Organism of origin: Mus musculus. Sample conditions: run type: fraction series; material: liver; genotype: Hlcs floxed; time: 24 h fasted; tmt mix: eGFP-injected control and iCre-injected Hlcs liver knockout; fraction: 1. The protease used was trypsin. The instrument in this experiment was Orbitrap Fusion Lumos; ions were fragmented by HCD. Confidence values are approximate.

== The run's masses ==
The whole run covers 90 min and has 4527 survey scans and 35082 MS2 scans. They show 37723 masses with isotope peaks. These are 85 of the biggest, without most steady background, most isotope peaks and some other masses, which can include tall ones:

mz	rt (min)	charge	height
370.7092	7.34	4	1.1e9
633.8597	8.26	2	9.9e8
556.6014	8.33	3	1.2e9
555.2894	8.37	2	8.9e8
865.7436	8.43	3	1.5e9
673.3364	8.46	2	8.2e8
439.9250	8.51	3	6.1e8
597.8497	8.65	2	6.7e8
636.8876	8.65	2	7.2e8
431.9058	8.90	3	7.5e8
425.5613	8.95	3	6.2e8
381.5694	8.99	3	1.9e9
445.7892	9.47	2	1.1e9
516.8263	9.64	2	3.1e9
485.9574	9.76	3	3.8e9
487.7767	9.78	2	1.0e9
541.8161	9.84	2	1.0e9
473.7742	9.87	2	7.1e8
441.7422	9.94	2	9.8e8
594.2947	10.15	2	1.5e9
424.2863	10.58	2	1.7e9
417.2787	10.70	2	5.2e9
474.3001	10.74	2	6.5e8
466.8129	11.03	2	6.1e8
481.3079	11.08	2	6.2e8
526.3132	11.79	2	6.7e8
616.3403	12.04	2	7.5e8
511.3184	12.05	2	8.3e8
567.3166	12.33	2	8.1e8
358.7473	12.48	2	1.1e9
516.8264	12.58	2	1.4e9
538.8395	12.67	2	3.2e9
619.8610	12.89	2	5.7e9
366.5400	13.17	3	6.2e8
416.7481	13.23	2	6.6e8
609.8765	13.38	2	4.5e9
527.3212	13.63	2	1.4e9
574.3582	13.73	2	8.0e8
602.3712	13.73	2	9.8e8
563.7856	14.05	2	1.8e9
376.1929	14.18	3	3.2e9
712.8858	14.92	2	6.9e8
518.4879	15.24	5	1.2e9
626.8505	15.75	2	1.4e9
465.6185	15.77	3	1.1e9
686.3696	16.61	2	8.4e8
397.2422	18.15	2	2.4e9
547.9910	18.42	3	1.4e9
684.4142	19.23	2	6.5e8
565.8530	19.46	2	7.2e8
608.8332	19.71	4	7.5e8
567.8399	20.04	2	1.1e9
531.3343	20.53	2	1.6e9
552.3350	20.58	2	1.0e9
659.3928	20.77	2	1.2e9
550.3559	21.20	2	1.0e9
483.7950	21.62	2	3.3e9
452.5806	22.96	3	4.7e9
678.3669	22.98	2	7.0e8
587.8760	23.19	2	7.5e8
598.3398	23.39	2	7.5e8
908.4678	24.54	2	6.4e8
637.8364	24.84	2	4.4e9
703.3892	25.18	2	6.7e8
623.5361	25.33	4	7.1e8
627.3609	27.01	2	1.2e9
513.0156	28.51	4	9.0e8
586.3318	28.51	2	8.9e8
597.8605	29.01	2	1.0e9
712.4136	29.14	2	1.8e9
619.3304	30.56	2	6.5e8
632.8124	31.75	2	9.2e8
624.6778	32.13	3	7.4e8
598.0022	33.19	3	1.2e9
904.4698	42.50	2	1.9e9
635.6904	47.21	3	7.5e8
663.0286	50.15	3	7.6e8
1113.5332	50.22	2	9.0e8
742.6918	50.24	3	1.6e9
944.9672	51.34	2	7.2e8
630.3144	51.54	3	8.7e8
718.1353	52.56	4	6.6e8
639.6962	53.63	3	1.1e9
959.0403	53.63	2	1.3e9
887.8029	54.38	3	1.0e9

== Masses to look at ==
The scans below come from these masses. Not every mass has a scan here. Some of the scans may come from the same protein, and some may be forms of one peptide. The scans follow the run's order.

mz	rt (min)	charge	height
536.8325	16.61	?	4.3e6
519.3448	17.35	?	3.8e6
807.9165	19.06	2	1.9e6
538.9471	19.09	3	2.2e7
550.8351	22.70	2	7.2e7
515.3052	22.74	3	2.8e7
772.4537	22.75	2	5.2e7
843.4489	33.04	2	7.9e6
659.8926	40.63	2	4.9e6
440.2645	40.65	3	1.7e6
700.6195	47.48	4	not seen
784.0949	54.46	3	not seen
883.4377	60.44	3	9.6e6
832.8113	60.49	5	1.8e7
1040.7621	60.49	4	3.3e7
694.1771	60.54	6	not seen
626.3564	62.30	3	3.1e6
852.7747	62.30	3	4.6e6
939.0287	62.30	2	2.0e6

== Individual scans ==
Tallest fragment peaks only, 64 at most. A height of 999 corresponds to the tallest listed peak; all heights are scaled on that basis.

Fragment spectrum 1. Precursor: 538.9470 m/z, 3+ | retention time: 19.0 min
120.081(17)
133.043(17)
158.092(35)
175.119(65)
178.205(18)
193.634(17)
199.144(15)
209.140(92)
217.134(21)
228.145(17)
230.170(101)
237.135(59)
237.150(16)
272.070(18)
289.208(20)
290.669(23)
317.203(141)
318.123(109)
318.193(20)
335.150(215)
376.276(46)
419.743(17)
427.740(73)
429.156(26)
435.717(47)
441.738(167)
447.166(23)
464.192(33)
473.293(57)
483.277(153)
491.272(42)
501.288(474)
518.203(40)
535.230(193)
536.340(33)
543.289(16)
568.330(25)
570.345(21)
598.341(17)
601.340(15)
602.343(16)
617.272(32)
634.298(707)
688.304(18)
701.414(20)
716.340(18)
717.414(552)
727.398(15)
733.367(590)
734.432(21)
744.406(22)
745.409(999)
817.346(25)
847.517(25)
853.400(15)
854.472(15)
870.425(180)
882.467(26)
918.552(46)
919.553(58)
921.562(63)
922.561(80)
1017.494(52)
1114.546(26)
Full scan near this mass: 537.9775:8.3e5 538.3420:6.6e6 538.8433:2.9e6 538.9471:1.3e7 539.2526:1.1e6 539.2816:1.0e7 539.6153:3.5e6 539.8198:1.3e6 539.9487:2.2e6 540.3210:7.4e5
Annotated peaks:
mz,ion
175.119,y1 +R
335.150,y2 +C(+57.02)
464.192,y3 +E
535.230,y4 +A
634.298,y5 +V
733.367,y6 +V
870.425,y7 +H
435.717,y7++
1017.494,y8 +F
1114.546,y9 +P
317.203,b1 +(+229.16)-S
501.288,b3 +PS
598.341,b4 +P
745.409,b5 +F
882.467,b6 +H
441.738,b6++
491.272,b7++ +V
158.092,y1-NH3
318.123,y2-NH3
447.166,y3-NH3
518.203,y4-NH3
617.272,y5-NH3
716.340,y6-NH3
853.400,y7-NH3
483.277,b3-H2O
727.398,b5-H2O
289.208,a1
473.293,a3
570.345,a4
717.414,a5
854.472,a6
199.144,internal VV
209.140,internal HV-CO
237.135,internal HV
120.081,imm(F)
133.043,imm(C(cam))
230.170,whole tag
Proposed sequence: (+229.16)-SPSPFHVVAEC(+57.02)R (99%)

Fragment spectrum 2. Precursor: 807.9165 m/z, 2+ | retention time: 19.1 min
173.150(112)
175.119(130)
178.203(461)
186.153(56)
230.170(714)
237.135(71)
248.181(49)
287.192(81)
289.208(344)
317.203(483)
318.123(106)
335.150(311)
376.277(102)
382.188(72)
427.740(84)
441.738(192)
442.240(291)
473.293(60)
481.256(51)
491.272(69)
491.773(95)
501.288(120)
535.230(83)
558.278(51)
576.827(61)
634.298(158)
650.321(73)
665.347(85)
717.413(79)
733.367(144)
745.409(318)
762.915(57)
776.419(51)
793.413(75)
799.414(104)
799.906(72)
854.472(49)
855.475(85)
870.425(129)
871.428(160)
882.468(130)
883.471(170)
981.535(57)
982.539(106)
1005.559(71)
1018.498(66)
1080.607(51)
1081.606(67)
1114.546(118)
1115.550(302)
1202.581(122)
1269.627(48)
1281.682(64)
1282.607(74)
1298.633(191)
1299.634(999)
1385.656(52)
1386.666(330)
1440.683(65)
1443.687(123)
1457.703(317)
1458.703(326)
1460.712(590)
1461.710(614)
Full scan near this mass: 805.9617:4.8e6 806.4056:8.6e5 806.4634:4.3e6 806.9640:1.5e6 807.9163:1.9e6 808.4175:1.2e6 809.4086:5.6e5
Same neutral mass as scan 1, at another charge and at about the same time. Shared peaks include that scan's b7++, y1, y2, y4, y5, y6, y7 and y9.
Annotated peaks:
mz,ion
175.119,y1 +R
335.150,y2 +C(+57.02)
535.230,y4 +AE
634.298,y5 +V
733.367,y6 +V
870.425,y7 +H
1114.546,y9 +PF
1298.633,y11 +PS
317.203,b1 +(+229.16)-S
501.288,b3 +PS
745.409,b5 +PF
882.468,b6 +H
441.738,b6++
981.535,b7 +V
491.272,b7++
1080.607,b8 +V
318.123,y2-NH3
289.208,a1
473.293,a3
717.413,a5
854.472,a6
382.188,internal PFH
481.256,internal PFHV
230.170,whole tag
1081.606,b8 isotope
Proposed sequence: (+229.16)-SPSPFHVVAEC(+57.02)R (99%)

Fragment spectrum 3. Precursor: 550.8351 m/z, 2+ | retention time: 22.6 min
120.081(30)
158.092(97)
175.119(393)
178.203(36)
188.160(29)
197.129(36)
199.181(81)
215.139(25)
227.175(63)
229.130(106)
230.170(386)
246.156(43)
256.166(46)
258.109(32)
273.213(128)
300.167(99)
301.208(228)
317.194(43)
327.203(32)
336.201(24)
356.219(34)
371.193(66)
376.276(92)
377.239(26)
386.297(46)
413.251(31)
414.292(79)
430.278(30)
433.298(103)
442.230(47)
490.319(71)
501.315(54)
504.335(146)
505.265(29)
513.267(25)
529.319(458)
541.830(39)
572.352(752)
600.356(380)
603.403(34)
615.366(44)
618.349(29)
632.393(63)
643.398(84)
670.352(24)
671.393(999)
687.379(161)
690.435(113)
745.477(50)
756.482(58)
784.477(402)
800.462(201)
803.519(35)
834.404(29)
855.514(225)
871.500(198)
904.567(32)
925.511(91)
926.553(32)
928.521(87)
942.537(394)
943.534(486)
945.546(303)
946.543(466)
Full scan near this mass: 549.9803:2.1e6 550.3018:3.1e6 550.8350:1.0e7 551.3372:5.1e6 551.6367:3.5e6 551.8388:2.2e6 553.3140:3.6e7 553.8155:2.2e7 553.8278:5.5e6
Annotated peaks:
mz,ion
175.119,y1 +R
246.156,y2 +A
317.194,y3 +A
430.278,y4 +L
501.315,y5 +A
572.352,y6 +A
687.379,y7 +D
800.462,y8 +I
301.208,b1 +(+229.16)-A
414.292,b2 +I
529.319,b3 +D
600.356,b4 +A
671.393,b5 +A
784.477,b6 +L
855.514,b7 +A
926.553,b8 +A
158.092,y1-NH3
229.130,y2-NH3
300.167,y3-NH3
413.251,y4-NH3
670.352,y7-NH3
273.213,a1
386.297,a2
643.398,a5
756.482,a6
541.830,p-H2O++
256.166,internal AAL
258.109,internal DAA
327.203,internal AALA
371.193,internal IDAA
230.170,whole tag
Proposed sequence: (+229.16)-AIDAALAAR (99%)

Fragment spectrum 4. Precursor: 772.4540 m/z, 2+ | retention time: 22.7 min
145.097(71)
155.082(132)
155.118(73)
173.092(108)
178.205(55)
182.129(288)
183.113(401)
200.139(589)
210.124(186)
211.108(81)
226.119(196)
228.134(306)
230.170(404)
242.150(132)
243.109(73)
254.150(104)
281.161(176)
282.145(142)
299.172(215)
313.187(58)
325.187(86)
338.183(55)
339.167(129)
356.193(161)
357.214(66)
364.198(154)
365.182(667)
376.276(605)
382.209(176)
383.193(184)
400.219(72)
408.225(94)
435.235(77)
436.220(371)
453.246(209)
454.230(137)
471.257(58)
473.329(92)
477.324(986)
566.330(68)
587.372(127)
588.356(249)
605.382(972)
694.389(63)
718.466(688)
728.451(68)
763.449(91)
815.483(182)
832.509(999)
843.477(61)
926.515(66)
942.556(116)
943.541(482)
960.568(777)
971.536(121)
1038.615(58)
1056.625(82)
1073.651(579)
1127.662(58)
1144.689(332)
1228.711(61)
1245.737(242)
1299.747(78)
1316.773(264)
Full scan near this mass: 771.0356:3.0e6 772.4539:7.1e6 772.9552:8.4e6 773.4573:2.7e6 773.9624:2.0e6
Annotated peaks:
mz,ion
376.276,y1 +K(+229.16)
477.324,y2 +T
605.382,y3 +Q
718.466,y4 +L
832.509,y5 +N
960.568,y6 +Q
1073.651,y7 +L
1144.689,y8 +A
1245.737,y9 +T
1316.773,y10 +A
228.134,b2 +QV
299.172,b3 +A
400.219,b4 +T
471.257,b5 +A
587.372,y3-H2O
588.356,y3-NH3
815.483,y5-NH3
942.556,y6-H2O
943.541,y6-NH3
1056.625,y7-NH3
1127.662,y8-NH3
1228.711,y9-NH3
1299.747,y10-NH3
210.124,b2-H2O
211.108,b2-NH3
281.161,b3-H2O
282.145,b3-NH3
382.209,b4-H2O
383.193,b4-NH3
453.246,b5-H2O
454.230,b5-NH3
566.330,b6-H2O
694.389,b7-H2O
200.139,a2
763.449,p-H2O++
145.097,internal AT-CO
155.082,internal AT-H2O
173.092,internal AT
242.150,internal LQ
243.109,internal QN
313.187,internal ALQ
356.193,internal LQN
357.214,internal ATAL
230.170,whole tag
Proposed sequence: QVATALQNLQTK(+229.16) (99%)

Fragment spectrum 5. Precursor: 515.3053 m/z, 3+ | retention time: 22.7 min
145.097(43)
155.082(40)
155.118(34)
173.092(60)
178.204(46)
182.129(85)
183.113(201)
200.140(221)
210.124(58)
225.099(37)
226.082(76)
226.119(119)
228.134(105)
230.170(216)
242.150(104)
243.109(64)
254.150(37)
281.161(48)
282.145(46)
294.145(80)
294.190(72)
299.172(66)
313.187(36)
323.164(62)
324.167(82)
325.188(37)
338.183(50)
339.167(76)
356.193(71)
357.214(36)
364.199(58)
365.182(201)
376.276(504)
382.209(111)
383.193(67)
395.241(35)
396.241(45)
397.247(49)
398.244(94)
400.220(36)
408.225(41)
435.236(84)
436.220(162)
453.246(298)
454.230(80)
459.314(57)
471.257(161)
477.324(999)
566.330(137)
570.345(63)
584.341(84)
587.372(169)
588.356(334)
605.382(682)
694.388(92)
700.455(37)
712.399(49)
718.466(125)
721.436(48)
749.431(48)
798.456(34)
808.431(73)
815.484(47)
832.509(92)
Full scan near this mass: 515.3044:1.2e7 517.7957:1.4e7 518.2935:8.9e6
The same neutral mass as scan 4, at another charge and at about the same time. The peaks in common include that scan's b3, b4, b5, y1, y2, y3, y4 and y5.
Annotated peaks:
mz,ion
376.276,y1 +K(+229.16)
477.324,y2 +T
605.382,y3 +Q
718.466,y4 +L
832.509,y5 +N
228.134,b2 +QV
299.172,b3 +A
400.220,b4 +T
471.257,b5 +A
584.341,b6 +L
712.399,b7 +Q
459.314,y2-H2O
587.372,y3-H2O
588.356,y3-NH3
294.190,y3-H2O++
700.455,y4-H2O
815.484,y5-NH3
210.124,b2-H2O
281.161,b3-H2O
282.145,b3-NH3
382.209,b4-H2O
383.193,b4-NH3
453.246,b5-H2O
454.230,b5-NH3
566.330,b6-H2O
694.388,b7-H2O
808.431,b8-H2O
200.140,a2
145.097,internal AT-CO
155.082,internal AT-H2O
173.092,internal AT
242.150,internal LQ
243.109,internal QN
313.187,internal ALQ
356.193,internal LQN
357.214,internal ATAL
230.170,whole tag
Proposed sequence: QVATALQNLQTK(+229.16) (99%)

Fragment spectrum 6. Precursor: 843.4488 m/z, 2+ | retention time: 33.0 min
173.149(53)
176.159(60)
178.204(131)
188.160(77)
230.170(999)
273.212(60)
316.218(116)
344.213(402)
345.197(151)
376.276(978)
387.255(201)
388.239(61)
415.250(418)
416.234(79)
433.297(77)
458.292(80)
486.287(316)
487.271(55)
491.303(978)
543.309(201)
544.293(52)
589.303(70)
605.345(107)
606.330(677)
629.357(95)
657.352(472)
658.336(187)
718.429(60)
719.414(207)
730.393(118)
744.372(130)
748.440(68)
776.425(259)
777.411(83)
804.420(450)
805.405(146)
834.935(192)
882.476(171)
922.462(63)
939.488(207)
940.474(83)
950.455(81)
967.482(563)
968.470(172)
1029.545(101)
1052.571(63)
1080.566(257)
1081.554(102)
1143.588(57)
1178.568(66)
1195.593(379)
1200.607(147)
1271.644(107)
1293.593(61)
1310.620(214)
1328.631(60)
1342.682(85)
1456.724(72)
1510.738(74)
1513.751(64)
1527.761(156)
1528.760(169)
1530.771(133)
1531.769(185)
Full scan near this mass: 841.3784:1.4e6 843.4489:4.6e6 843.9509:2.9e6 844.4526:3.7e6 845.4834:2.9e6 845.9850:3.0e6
Annotated peaks:
mz,ion
376.276,y1 +K(+229.16)
491.303,y2 +D
606.330,y3 +N(+0.98)
719.414,y4 +I
882.476,y5 +Y
1029.545,y6 +F
1143.588,y7 +N
1200.607,y8 +G
1271.644,y9 +A
1342.682,y10 +A
344.213,b1 +(+229.16)-N
415.250,b2 +A
486.287,b3 +A
543.309,b4 +G
657.352,b5 +N
804.420,b6 +F
967.482,b7 +Y
1080.566,b8 +I
1195.593,b9 +N(+0.98)
1310.620,b10 +D
589.303,y3-NH3
950.455,b7-NH3
1178.568,b9-NH3
1293.593,b10-NH3
316.218,a1
387.255,a2
458.292,a3
629.357,a5
776.425,a6
939.488,a7
1052.571,a8
834.935,p-NH3++
230.170,whole tag
Proposed sequence: (+229.16)-NAAGNFYIN(+0.98)DK(+229.16) (99%)

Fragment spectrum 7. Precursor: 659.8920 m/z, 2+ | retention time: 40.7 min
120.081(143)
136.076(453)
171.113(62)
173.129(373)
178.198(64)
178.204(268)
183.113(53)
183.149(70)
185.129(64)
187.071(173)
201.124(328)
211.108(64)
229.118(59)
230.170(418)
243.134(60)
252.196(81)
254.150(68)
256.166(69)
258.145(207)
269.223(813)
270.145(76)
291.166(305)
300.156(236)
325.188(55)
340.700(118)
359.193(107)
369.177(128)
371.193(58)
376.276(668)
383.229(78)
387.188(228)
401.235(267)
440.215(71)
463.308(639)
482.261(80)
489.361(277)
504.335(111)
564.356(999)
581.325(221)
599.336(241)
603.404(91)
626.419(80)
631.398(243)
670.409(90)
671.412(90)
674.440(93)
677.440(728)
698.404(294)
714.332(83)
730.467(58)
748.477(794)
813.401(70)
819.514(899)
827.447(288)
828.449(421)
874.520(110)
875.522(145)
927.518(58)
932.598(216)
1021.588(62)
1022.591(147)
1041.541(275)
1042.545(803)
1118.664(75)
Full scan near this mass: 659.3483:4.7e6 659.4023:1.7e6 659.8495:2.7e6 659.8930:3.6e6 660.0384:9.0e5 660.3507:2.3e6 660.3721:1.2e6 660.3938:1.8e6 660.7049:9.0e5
Annotated peaks:
mz,ion
376.276,y1 +K(+229.16)
463.308,y2 +S
564.356,y3 +T
677.440,y4 +L
748.477,y5 +A
819.514,y6 +A
932.598,y7 +I
1118.664,y9 +GE
201.124,b2 +SL
258.145,b3 +G
387.188,b4 +E
730.467,y5-H2O
183.113,b2-H2O
369.177,b4-H2O
482.261,b5-H2O
173.129,a2
359.193,a4
171.113,internal LG
185.129,internal IA
187.071,internal GE
243.134,internal EI
256.166,internal IAA
300.156,internal LGE
371.193,internal GEIA
230.170,whole tag
Proposed sequence: SLGEIAALTSK(+229.16) (99%)

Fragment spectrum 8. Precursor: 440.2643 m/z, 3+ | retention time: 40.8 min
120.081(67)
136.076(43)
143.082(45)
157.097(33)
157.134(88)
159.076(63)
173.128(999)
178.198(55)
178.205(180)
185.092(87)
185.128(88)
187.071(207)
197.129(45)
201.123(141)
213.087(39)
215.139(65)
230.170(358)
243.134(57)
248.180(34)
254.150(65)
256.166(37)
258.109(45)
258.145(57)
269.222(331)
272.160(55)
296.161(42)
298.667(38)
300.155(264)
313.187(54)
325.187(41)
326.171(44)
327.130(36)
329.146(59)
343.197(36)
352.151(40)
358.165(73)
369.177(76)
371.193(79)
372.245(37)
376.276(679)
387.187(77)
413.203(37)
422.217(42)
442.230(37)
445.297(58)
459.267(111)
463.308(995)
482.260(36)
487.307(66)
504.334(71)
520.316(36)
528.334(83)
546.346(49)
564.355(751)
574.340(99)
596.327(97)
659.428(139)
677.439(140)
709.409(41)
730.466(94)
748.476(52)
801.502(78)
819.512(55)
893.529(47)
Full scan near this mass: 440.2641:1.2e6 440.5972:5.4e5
Same neutral mass as scan 7, in a different charge state and at about the same time. Recurring here: scan 7's b3, b4, y1, y2, y3, y4, y5 and y6.
Annotated peaks:
mz,ion
376.276,y1 +K(+229.16)
463.308,y2 +S
564.355,y3 +T
677.439,y4 +L
748.476,y5 +A
819.512,y6 +A
201.123,b2 +SL
258.145,b3 +G
387.187,b4 +E
445.297,y2-H2O
546.346,y3-H2O
659.428,y4-H2O
730.466,y5-H2O
801.502,y6-H2O
369.177,b4-H2O
482.260,b5-H2O
173.128,a2
143.082,internal AA
157.134,internal IA-CO
159.076,internal GE-CO
185.128,internal IA
187.071,internal GE
197.129,internal LT-H2O
215.139,internal LT
243.134,internal EI
256.166,internal IAA
300.155,internal LGE
371.193,internal GEIA
230.170,whole tag
Proposed sequence: SLGEIAALTSK(+229.16) (99%)

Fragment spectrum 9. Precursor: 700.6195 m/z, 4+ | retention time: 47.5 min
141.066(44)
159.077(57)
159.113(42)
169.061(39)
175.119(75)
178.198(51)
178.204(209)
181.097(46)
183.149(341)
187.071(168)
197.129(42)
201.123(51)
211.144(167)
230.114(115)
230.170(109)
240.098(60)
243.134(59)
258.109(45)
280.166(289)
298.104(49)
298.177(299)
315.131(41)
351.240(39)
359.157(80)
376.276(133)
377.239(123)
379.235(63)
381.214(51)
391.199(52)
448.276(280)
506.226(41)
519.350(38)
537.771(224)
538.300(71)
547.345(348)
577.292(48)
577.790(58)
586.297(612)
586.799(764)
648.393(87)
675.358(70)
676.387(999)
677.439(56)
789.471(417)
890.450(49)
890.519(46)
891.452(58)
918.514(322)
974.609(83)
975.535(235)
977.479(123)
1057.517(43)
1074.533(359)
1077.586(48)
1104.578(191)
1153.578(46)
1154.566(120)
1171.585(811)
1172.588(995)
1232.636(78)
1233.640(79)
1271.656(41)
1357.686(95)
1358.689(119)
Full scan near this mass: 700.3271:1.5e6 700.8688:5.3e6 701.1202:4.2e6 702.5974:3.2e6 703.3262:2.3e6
Annotated peaks:
mz,ion
175.119,y1 +R
538.300,y4 +TVY
675.358,y5 +H
890.450,y7 +TN
977.479,y8 +S
1074.533,y9 +P
537.771,y9++
1171.585,y10 +P
586.297,y10++
391.199,y10+++
1357.686,y12 +SV
377.239,b1 +(+229.16)-F
448.276,b2 +A
547.345,b3 +V
676.387,b4 +E
789.471,b5 +L
918.514,b6 +E
975.535,b7 +G
1104.578,b8 +E
1232.636,b9 +Q
1153.578,y10-H2O
1154.566,y10-NH3
577.292,y10-H2O++
519.350,a3
648.393,a4
890.519,a6
159.077,internal EG-CO
169.061,internal EG-H2O
183.149,internal PI-CO
187.071,internal EG
197.129,internal VP
201.123,internal IS
211.144,internal PI
230.114,internal EQ-CO
240.098,internal EQ-H2O
243.134,internal EL
258.109,internal EQ
280.166,internal PIS-H2O
298.177,internal PIS
315.131,internal GEQ
381.214,internal SVPP
230.170,whole tag
577.790,y10-H2O++ isotope
586.799,y10++ isotope
1172.588,y10 isotope
1233.640,b9 isotope
1358.689,y12 isotope
Proposed sequence: (+229.16)-FAVELEGEQPISVPPSTNHTVYR (99%)

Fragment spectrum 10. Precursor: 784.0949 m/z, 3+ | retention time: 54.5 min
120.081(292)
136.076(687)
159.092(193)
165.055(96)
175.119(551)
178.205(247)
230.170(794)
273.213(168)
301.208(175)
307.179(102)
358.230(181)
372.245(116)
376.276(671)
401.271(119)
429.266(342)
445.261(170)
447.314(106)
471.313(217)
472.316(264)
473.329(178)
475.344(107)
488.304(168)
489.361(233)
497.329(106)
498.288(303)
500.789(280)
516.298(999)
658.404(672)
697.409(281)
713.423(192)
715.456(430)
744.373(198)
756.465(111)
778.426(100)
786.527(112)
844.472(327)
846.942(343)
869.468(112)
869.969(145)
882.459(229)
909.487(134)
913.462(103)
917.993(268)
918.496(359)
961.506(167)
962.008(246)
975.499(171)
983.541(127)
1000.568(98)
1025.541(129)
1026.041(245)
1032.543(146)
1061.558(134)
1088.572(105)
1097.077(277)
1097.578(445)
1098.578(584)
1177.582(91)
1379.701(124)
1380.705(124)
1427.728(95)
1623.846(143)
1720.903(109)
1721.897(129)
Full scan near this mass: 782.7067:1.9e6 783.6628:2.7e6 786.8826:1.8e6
Annotated peaks:
mz,ion
175.119,y1 +R
658.404,y5
844.472,y7 +AD
1000.568,y8 +R
500.789,y8++
869.468,y15++
917.993,y16++ +P
961.506,y17++ +S
1025.541,y19++ +GA
301.208,b1 +(+229.16)-A
358.230,b2 +G
429.266,b3 +A
516.298,b4 +S
846.942,b15++
882.459,b16++ +A
975.499,b17++ +W
983.541,y8-NH3
1097.578,y9-H2O
1098.578,y9-NH3
1427.728,y12-NH3
1623.846,y14-NH3
1720.903,y15-NH3
909.487,y16-NH3++
498.288,b4-H2O
273.213,a1
401.271,a3
488.304,a4
778.426,p-NH3+++
159.092,imm(W)
230.170,whole tag
869.969,y15++ isotope
918.496,y16++ isotope
962.008,y17++ isotope
1026.041,y19++ isotope
1721.897,y15-NH3 isotope
Proposed sequence: (+229.16)-AGASPPPVSELDRADAWLLR (99%)

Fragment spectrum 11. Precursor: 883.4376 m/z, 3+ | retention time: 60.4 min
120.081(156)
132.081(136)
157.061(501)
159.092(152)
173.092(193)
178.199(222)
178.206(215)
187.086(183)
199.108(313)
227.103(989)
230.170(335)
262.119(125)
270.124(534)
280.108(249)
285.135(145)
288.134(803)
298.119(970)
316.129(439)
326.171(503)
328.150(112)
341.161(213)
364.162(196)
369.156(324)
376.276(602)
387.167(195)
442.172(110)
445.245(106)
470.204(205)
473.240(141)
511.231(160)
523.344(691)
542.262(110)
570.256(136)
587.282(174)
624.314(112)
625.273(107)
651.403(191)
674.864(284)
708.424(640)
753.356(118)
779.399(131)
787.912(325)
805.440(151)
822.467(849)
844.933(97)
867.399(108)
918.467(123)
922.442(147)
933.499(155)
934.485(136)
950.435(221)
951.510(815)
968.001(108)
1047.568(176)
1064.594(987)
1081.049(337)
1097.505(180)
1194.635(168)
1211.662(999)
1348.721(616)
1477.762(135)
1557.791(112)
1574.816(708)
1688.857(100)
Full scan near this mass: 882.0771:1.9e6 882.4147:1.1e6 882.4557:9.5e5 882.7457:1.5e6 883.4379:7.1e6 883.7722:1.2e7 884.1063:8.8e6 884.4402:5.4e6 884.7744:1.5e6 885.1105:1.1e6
Annotated peaks:
mz,ion
376.276,y1 +K(+229.16)
523.344,y2 +F
651.403,y3 +Q
708.424,y4 +G
822.467,y5 +N
951.510,y6 +E
1064.594,y7 +L
1211.662,y8 +F
1348.721,y9 +H
674.864,y9++
1477.762,y10 +E
1574.816,y11 +P
787.912,y11++
1688.857,y12 +N
844.933,y12++
918.467,y13++ +F
968.001,y14++ +V
1081.049,y16++ +PE
316.129,b2 +EW
387.167,b3 +A
805.440,y5-NH3
933.499,y6-H2O
934.485,y6-NH3
1047.568,y7-NH3
1194.635,y8-NH3
1557.791,y11-NH3
779.399,y11-NH3++
298.119,b2-H2O
369.156,b3-H2O
470.204,b4-H2O
288.134,a2
173.092,internal AT
199.108,internal TP
227.103,internal PE
262.119,internal FN
285.135,internal HF
326.171,internal PEV
328.150,internal TPE
364.162,internal PEH
473.240,internal PEVF
511.231,internal PEHF
587.282,internal PEVFN
624.314,internal PEHFL
753.356,internal PEHFLE
120.081,imm(F)
159.092,imm(W)
230.170,whole tag
Proposed sequence: EWATPEVFNPEHFLENGQFK(+229.16) (99%)

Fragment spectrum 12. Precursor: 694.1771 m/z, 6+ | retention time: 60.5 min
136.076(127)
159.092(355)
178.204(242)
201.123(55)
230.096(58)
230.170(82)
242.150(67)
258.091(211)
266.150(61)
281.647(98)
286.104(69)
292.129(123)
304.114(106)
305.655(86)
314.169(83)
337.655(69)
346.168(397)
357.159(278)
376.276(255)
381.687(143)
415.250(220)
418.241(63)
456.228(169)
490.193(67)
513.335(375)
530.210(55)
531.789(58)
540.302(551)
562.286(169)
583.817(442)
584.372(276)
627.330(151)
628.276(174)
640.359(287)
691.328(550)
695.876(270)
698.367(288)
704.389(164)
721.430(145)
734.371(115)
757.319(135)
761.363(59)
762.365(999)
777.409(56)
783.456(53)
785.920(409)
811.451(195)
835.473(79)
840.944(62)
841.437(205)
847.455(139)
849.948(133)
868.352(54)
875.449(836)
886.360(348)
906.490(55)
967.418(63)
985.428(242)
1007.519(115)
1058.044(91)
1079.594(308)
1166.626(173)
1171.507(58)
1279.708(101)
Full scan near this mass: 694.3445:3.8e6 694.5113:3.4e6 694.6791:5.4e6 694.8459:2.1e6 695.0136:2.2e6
Annotated peaks:
mz,ion
376.276,y1 +K(+229.16)
513.335,y2 +H
584.372,y3 +A
721.430,y4 +H
835.473,y5 +N
418.241,y5++
1079.594,y7 +PF
540.302,y7++
1166.626,y8 +S
583.817,y8++
1279.708,y9 +L
640.359,y9++
704.389,y10++ +Q
785.920,y11++ +Y
849.948,y12++ +Q
906.490,y13++ +I
1007.519,y15++ +SD
1058.044,y16++ +T
415.250,b2 +(+229.16)-GQ
562.286,b3 +M(+15.99)
691.328,b4 +E
762.365,b5 +A
875.449,b6 +I
531.789,y7-NH3++
695.876,y10-NH3++
777.409,y11-NH3++
840.944,y12-H2O++
841.437,y12-NH3++
627.330,b4-CH4SO
698.367,b5-CH4SO
811.451,b6-CH4SO
734.371,a5
847.455,a6
201.123,internal LS
230.096,internal PC(+57.02)-CO
242.150,internal IQ
258.091,internal PC(+57.02)
286.104,internal TSD-H2O
292.129,internal QY
304.114,internal TSD
314.169,internal EAI
357.159,internal PC(+57.02)V
456.228,internal PC(+57.02)VV
490.193,internal WTSD
628.276,internal PC(+57.02)VVGD
136.076,imm(Y)
159.092,imm(W)
230.170,whole tag
Proposed sequence: (+229.16)-GQM(+15.99)EAIPC(+57.02)VVGDEEVWTSDIQYQLSPFNHAHK(+229.16) (99%)

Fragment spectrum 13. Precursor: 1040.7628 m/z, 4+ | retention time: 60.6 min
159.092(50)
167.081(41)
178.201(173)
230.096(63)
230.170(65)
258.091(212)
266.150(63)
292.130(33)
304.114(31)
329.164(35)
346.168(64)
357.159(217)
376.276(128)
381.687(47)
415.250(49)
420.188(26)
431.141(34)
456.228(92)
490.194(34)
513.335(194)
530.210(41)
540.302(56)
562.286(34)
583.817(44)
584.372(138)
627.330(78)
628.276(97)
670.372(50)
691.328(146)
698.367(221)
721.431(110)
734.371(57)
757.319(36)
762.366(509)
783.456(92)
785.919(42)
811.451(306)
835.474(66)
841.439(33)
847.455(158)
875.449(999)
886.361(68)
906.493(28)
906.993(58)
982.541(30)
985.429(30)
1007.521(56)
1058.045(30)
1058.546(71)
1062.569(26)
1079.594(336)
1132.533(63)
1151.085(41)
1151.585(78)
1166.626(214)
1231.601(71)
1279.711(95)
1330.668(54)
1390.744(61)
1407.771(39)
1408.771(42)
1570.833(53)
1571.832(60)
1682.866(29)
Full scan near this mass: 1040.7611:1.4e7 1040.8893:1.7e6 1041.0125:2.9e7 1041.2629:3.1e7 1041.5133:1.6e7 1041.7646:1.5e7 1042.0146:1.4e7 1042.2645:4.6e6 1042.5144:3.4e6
Same neutral mass as scan 12, at another charge and at about the same time. Recurring here: that scan's y7++, y8, y8++, y9, y11++, y13++, y15++ and y16++.
Annotated peaks:
mz,ion
376.276,y1 +K(+229.16)
513.335,y2 +H
584.372,y3 +A
721.431,y4 +H
835.474,y5 +N
982.541,y6 +F
1079.594,y7 +P
540.302,y7++
1166.626,y8 +S
583.817,y8++
1279.711,y9 +L
1407.771,y10 +Q
1570.833,y11 +Y
785.919,y11++
906.493,y13++ +IQ
1007.521,y15++ +SD
1058.045,y16++ +T
1151.085,y17++ +W
415.250,b2 +(+229.16)-GQ
562.286,b3 +M(+15.99)
691.328,b4 +E
762.366,b5 +A
875.449,b6 +I
1132.533,b8 +PC(+57.02)
1231.601,b9 +V
1330.668,b10 +V
1062.569,y7-NH3
1390.744,y10-NH3
841.439,y12-NH3++
627.330,b4-CH4SO
698.367,b5-CH4SO
811.451,b6-CH4SO
734.371,a5
847.455,a6
230.096,internal PC(+57.02)-CO
258.091,internal PC(+57.02)
292.130,internal QY
304.114,internal TSD
357.159,internal PC(+57.02)V
420.188,internal QYQ
431.141,internal GDEE
456.228,internal PC(+57.02)VV
490.194,internal WTSD
628.276,internal PC(+57.02)VVGD
159.092,imm(W)
230.170,whole tag
906.993,y13++ isotope
1058.546,y16++ isotope
1151.585,y17++ isotope
1408.771,y10 isotope
1571.832,y11 isotope
Proposed sequence: (+229.16)-GQM(+15.99)EAIPC(+57.02)VVGDEEVWTSDIQYQLSPFNHAHK(+229.16) (99%)

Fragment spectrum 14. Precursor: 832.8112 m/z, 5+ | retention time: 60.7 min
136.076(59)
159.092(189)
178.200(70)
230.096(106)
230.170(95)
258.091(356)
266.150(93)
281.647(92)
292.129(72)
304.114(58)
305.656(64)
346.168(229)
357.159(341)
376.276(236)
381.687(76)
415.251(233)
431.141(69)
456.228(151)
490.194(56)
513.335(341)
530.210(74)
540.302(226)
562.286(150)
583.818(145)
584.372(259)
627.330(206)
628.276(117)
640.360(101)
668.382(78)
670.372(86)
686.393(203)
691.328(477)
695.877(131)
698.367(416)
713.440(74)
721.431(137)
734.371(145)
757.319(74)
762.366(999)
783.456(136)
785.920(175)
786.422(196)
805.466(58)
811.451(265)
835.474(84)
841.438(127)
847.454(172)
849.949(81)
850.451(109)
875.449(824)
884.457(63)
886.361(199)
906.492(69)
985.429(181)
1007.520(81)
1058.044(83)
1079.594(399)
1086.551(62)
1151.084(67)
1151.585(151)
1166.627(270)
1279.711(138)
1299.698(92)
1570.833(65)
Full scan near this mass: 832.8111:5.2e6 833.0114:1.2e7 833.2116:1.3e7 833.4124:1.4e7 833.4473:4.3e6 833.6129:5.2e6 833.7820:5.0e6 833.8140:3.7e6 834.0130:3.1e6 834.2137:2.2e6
Same neutral mass as scan 12, at another charge and at about the same time. The peaks in common include scan 12's y8++, y9, y9++, y11++, y12++, y13++, y15++ and y16++.
Annotated peaks:
mz,ion
376.276,y1 +K(+229.16)
513.335,y2 +H
584.372,y3 +A
721.431,y4 +H
835.474,y5 +N
1079.594,y7 +PF
540.302,y7++
1166.627,y8 +S
583.818,y8++
1279.711,y9 +L
640.360,y9++
1570.833,y11 +YQ
785.920,y11++
849.949,y12++ +Q
906.492,y13++ +I
1007.520,y15++ +SD
1058.044,y16++ +T
1151.084,y17++ +W
415.251,b2 +(+229.16)-GQ
562.286,b3 +M(+15.99)
691.328,b4 +E
762.366,b5 +A
875.449,b6 +I
695.877,y10-NH3++
841.438,y12-NH3++
627.330,b4-CH4SO
698.367,b5-CH4SO
811.451,b6-CH4SO
734.371,a5
847.454,a6
230.096,internal PC(+57.02)-CO
258.091,internal PC(+57.02)
292.129,internal QY
304.114,internal TSD
357.159,internal PC(+57.02)V
431.141,internal GDEE
456.228,internal PC(+57.02)VV
490.194,internal WTSD
628.276,internal PC(+57.02)VVGD
136.076,imm(Y)
159.092,imm(W)
230.170,whole tag
786.422,y11++ isotope
850.451,y12++ isotope
1151.585,y17++ isotope
Proposed sequence: (+229.16)-GQM(+15.99)EAIPC(+57.02)VVGDEEVWTSDIQYQLSPFNHAHK(+229.16) (99%)
Probably co-isolated: (+229.16)-IQEITEQLDITTSEYEK(+229.16) (3+, m/z 833.45): y3 668.382, b4 713.440, y5 884.457, y7 1086.551, b9 1299.698

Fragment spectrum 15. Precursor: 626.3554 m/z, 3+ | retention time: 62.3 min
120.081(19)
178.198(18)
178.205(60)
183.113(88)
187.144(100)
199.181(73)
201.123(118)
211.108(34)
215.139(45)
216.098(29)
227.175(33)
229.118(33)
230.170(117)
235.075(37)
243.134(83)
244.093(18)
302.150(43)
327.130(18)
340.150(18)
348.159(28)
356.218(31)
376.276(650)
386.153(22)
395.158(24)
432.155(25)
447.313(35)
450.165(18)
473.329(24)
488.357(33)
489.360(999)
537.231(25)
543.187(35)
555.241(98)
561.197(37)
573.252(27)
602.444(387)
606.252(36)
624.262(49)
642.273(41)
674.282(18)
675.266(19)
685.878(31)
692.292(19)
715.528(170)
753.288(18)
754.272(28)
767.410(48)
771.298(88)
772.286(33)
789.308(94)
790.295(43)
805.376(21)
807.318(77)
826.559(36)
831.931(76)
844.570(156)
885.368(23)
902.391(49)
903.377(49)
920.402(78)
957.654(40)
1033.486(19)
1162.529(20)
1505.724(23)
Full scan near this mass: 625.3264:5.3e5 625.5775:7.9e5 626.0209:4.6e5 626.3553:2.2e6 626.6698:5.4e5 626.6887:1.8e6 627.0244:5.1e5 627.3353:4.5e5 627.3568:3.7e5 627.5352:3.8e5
Annotated peaks:
mz,ion
376.276,y1 +K(+229.16)
489.360,y2 +I
602.444,y3 +I
715.528,y4 +L
844.570,y5 +E
957.654,y6 +L
229.118,b2 +EV
573.252,b5 +ENT
807.318,b7 +SM(+15.99)
920.402,b8 +I
1033.486,b9 +L
1162.529,b10 +E
826.559,y5-H2O
211.108,b2-H2O
340.150,b3-H2O
555.241,b5-H2O
642.273,b6-H2O
789.308,b7-H2O
790.295,b7-NH3
902.391,b8-H2O
903.377,b8-NH3
201.123,a2
199.181,internal IL-CO
215.139,internal LE-CO
216.098,internal NT
227.175,internal IL
235.075,internal SM(+15.99)
243.134,internal LE
244.093,internal EN
348.159,internal SM(+15.99)I
356.218,internal ILE
450.165,internal NTSM(+15.99)
230.170,whole tag
Proposed sequence: EVENTSM(+15.99)ILELIIK(+229.16) (99%)

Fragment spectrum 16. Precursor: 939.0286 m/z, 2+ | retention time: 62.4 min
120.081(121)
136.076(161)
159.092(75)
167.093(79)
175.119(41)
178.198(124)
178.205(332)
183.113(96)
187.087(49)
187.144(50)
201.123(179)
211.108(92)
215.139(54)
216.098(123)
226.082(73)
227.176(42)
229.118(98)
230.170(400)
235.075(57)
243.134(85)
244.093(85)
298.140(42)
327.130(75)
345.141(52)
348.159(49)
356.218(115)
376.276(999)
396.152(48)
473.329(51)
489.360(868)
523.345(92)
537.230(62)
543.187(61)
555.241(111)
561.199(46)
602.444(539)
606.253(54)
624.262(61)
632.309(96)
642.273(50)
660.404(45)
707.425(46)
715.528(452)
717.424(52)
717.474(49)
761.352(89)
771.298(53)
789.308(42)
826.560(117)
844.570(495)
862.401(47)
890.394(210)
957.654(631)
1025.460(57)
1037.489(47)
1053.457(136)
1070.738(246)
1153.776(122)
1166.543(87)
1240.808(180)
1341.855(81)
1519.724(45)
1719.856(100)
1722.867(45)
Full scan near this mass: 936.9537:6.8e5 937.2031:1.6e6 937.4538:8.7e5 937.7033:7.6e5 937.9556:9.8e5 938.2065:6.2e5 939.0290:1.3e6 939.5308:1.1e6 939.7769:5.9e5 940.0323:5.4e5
Same neutral mass as scan 15, in a different charge state and at about the same time. The peaks in common include that scan's b2, y1, y2, y3, y4, y5 and y6.
Annotated peaks:
mz,ion
376.276,y1 +K(+229.16)
489.360,y2 +I
602.444,y3 +I
715.528,y4 +L
844.570,y5 +E
957.654,y6 +L
1070.738,y7 +I
229.118,b2 +EV
826.560,y5-H2O
1153.776,y8-CH4SO
1240.808,y9-CH4SO
1341.855,y10-CH4SO
211.108,b2-H2O
555.241,b5-H2O
642.273,b6-H2O
789.308,b7-H2O
201.123,a2
215.139,internal LE-CO
216.098,internal NT
226.082,internal EN-H2O
227.176,internal IL
235.075,internal SM(+15.99)
243.134,internal LE
244.093,internal EN
327.130,internal ENT-H2O
345.141,internal ENT
348.159,internal SM(+15.99)I
356.218,internal ILE
230.170,whole tag
Proposed sequence: EVENTSM(+15.99)ILELIIK(+229.16) (99%)

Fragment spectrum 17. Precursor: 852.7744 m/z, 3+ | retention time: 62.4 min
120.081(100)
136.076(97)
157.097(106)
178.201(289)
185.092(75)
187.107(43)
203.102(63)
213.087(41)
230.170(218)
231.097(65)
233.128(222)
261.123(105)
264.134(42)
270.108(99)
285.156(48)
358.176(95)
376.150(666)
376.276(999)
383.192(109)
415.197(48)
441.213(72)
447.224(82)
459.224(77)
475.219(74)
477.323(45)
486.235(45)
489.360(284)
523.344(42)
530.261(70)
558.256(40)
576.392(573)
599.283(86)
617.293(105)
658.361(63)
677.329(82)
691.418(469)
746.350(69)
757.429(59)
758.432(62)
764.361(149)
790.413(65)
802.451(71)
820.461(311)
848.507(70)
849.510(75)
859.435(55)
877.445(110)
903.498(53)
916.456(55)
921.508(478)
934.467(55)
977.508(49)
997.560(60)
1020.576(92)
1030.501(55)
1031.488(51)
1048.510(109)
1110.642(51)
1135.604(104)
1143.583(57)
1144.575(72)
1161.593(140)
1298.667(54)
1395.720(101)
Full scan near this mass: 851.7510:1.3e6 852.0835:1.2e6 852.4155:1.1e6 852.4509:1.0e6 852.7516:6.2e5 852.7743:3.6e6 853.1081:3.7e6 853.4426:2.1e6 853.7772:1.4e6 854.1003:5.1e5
Annotated peaks:
mz,ion
376.276,y1 +K(+229.16)
489.360,y2 +I
576.392,y3 +S
691.418,y4 +D
820.461,y5 +E
921.508,y6 +T
1020.576,y7 +V
1135.604,y8 +D
1298.667,y9 +Y
1395.720,y10 +P
185.092,b2 +SP
617.293,b6
764.361,b7 +F
877.445,b8 +L
934.467,b9 +G
1048.510,b10 +N
1161.593,b11 +L
802.451,y5-H2O
903.498,y6-H2O
264.134,b3-H2O
599.283,b6-H2O
746.350,b7-H2O
859.435,b8-H2O
916.456,b9-H2O
1030.501,b10-H2O
1031.488,b10-NH3
1143.583,b11-H2O
1144.575,b11-NH3
157.097,a2
203.102,internal TE-CO
213.087,internal TE-H2O
231.097,internal TE
233.128,internal PY-CO
261.123,internal PY
285.156,internal LGN
358.176,internal PPY
376.150,internal PYD
459.224,internal PPYT
475.219,internal PYDV
530.261,internal PPYTA
677.329,internal PPYTAF
120.081,imm(F)
136.076,imm(Y)
230.170,whole tag
Proposed sequence: SPPYTAFLGNLPYDVTEDSIK(+229.16) (99%)

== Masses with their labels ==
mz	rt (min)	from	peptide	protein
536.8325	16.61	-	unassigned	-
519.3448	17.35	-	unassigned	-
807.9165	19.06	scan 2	(+229.16)-SPSPFHVVAEC(+57.02)R	Dnpep
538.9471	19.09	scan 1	(+229.16)-SPSPFHVVAEC(+57.02)R	Dnpep
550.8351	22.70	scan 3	(+229.16)-AIDAALAAR	Aldh4a1
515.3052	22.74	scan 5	QVATALQNLQTK(+229.16)	Vcl
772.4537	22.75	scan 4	QVATALQNLQTK(+229.16)	Vcl
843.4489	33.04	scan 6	(+229.16)-NAAGNFYIN(+0.98)DK(+229.16)	Aldh4a1
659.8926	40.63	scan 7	SLGEIAALTSK(+229.16)	Vcl
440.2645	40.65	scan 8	SLGEIAALTSK(+229.16)	Vcl
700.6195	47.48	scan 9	(+229.16)-FAVELEGEQPISVPPSTNHTVYR	Aldh4a1
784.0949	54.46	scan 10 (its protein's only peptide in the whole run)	(+229.16)-AGASPPPVSELDRADAWLLR	Tmem160 (rests on one peptide)
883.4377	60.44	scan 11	EWATPEVFNPEHFLENGQFK(+229.16)	Cyp2j5
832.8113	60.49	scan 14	(+229.16)-GQM(+15.99)EAIPC(+57.02)VVGDEEVWTSDIQYQLSPFNHAHK(+229.16)	Aldh4a1
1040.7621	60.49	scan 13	(+229.16)-GQM(+15.99)EAIPC(+57.02)VVGDEEVWTSDIQYQLSPFNHAHK(+229.16)	Aldh4a1
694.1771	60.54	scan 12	(+229.16)-GQM(+15.99)EAIPC(+57.02)VVGDEEVWTSDIQYQLSPFNHAHK(+229.16)	Aldh4a1
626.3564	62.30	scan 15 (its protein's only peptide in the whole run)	EVENTSM(+15.99)ILELIIK(+229.16)	Gimap4 (rests on one peptide)
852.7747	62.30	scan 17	SPPYTAFLGNLPYDVTEDSIK(+229.16)	Eif4b
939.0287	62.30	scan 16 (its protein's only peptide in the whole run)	EVENTSM(+15.99)ILELIIK(+229.16)	Gimap4 (rests on one peptide)

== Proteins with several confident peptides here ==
- Scans 3, 6, 9, 12, 13 and 14: 4 peptides of Delta-1-pyrroline-5-carboxylate dehydrogenase, mitochondrial (Aldh4a1, Q8CHT0). These scans cover residues 58-89, 104-112, 175-197 and 498-508 of its 562 residues.
- Scans 4, 5, 7 and 8: 2 peptides of Vinculin (Vcl, Q64727). These scans cover residues 434-444 and 465-476 of its 1066 residues.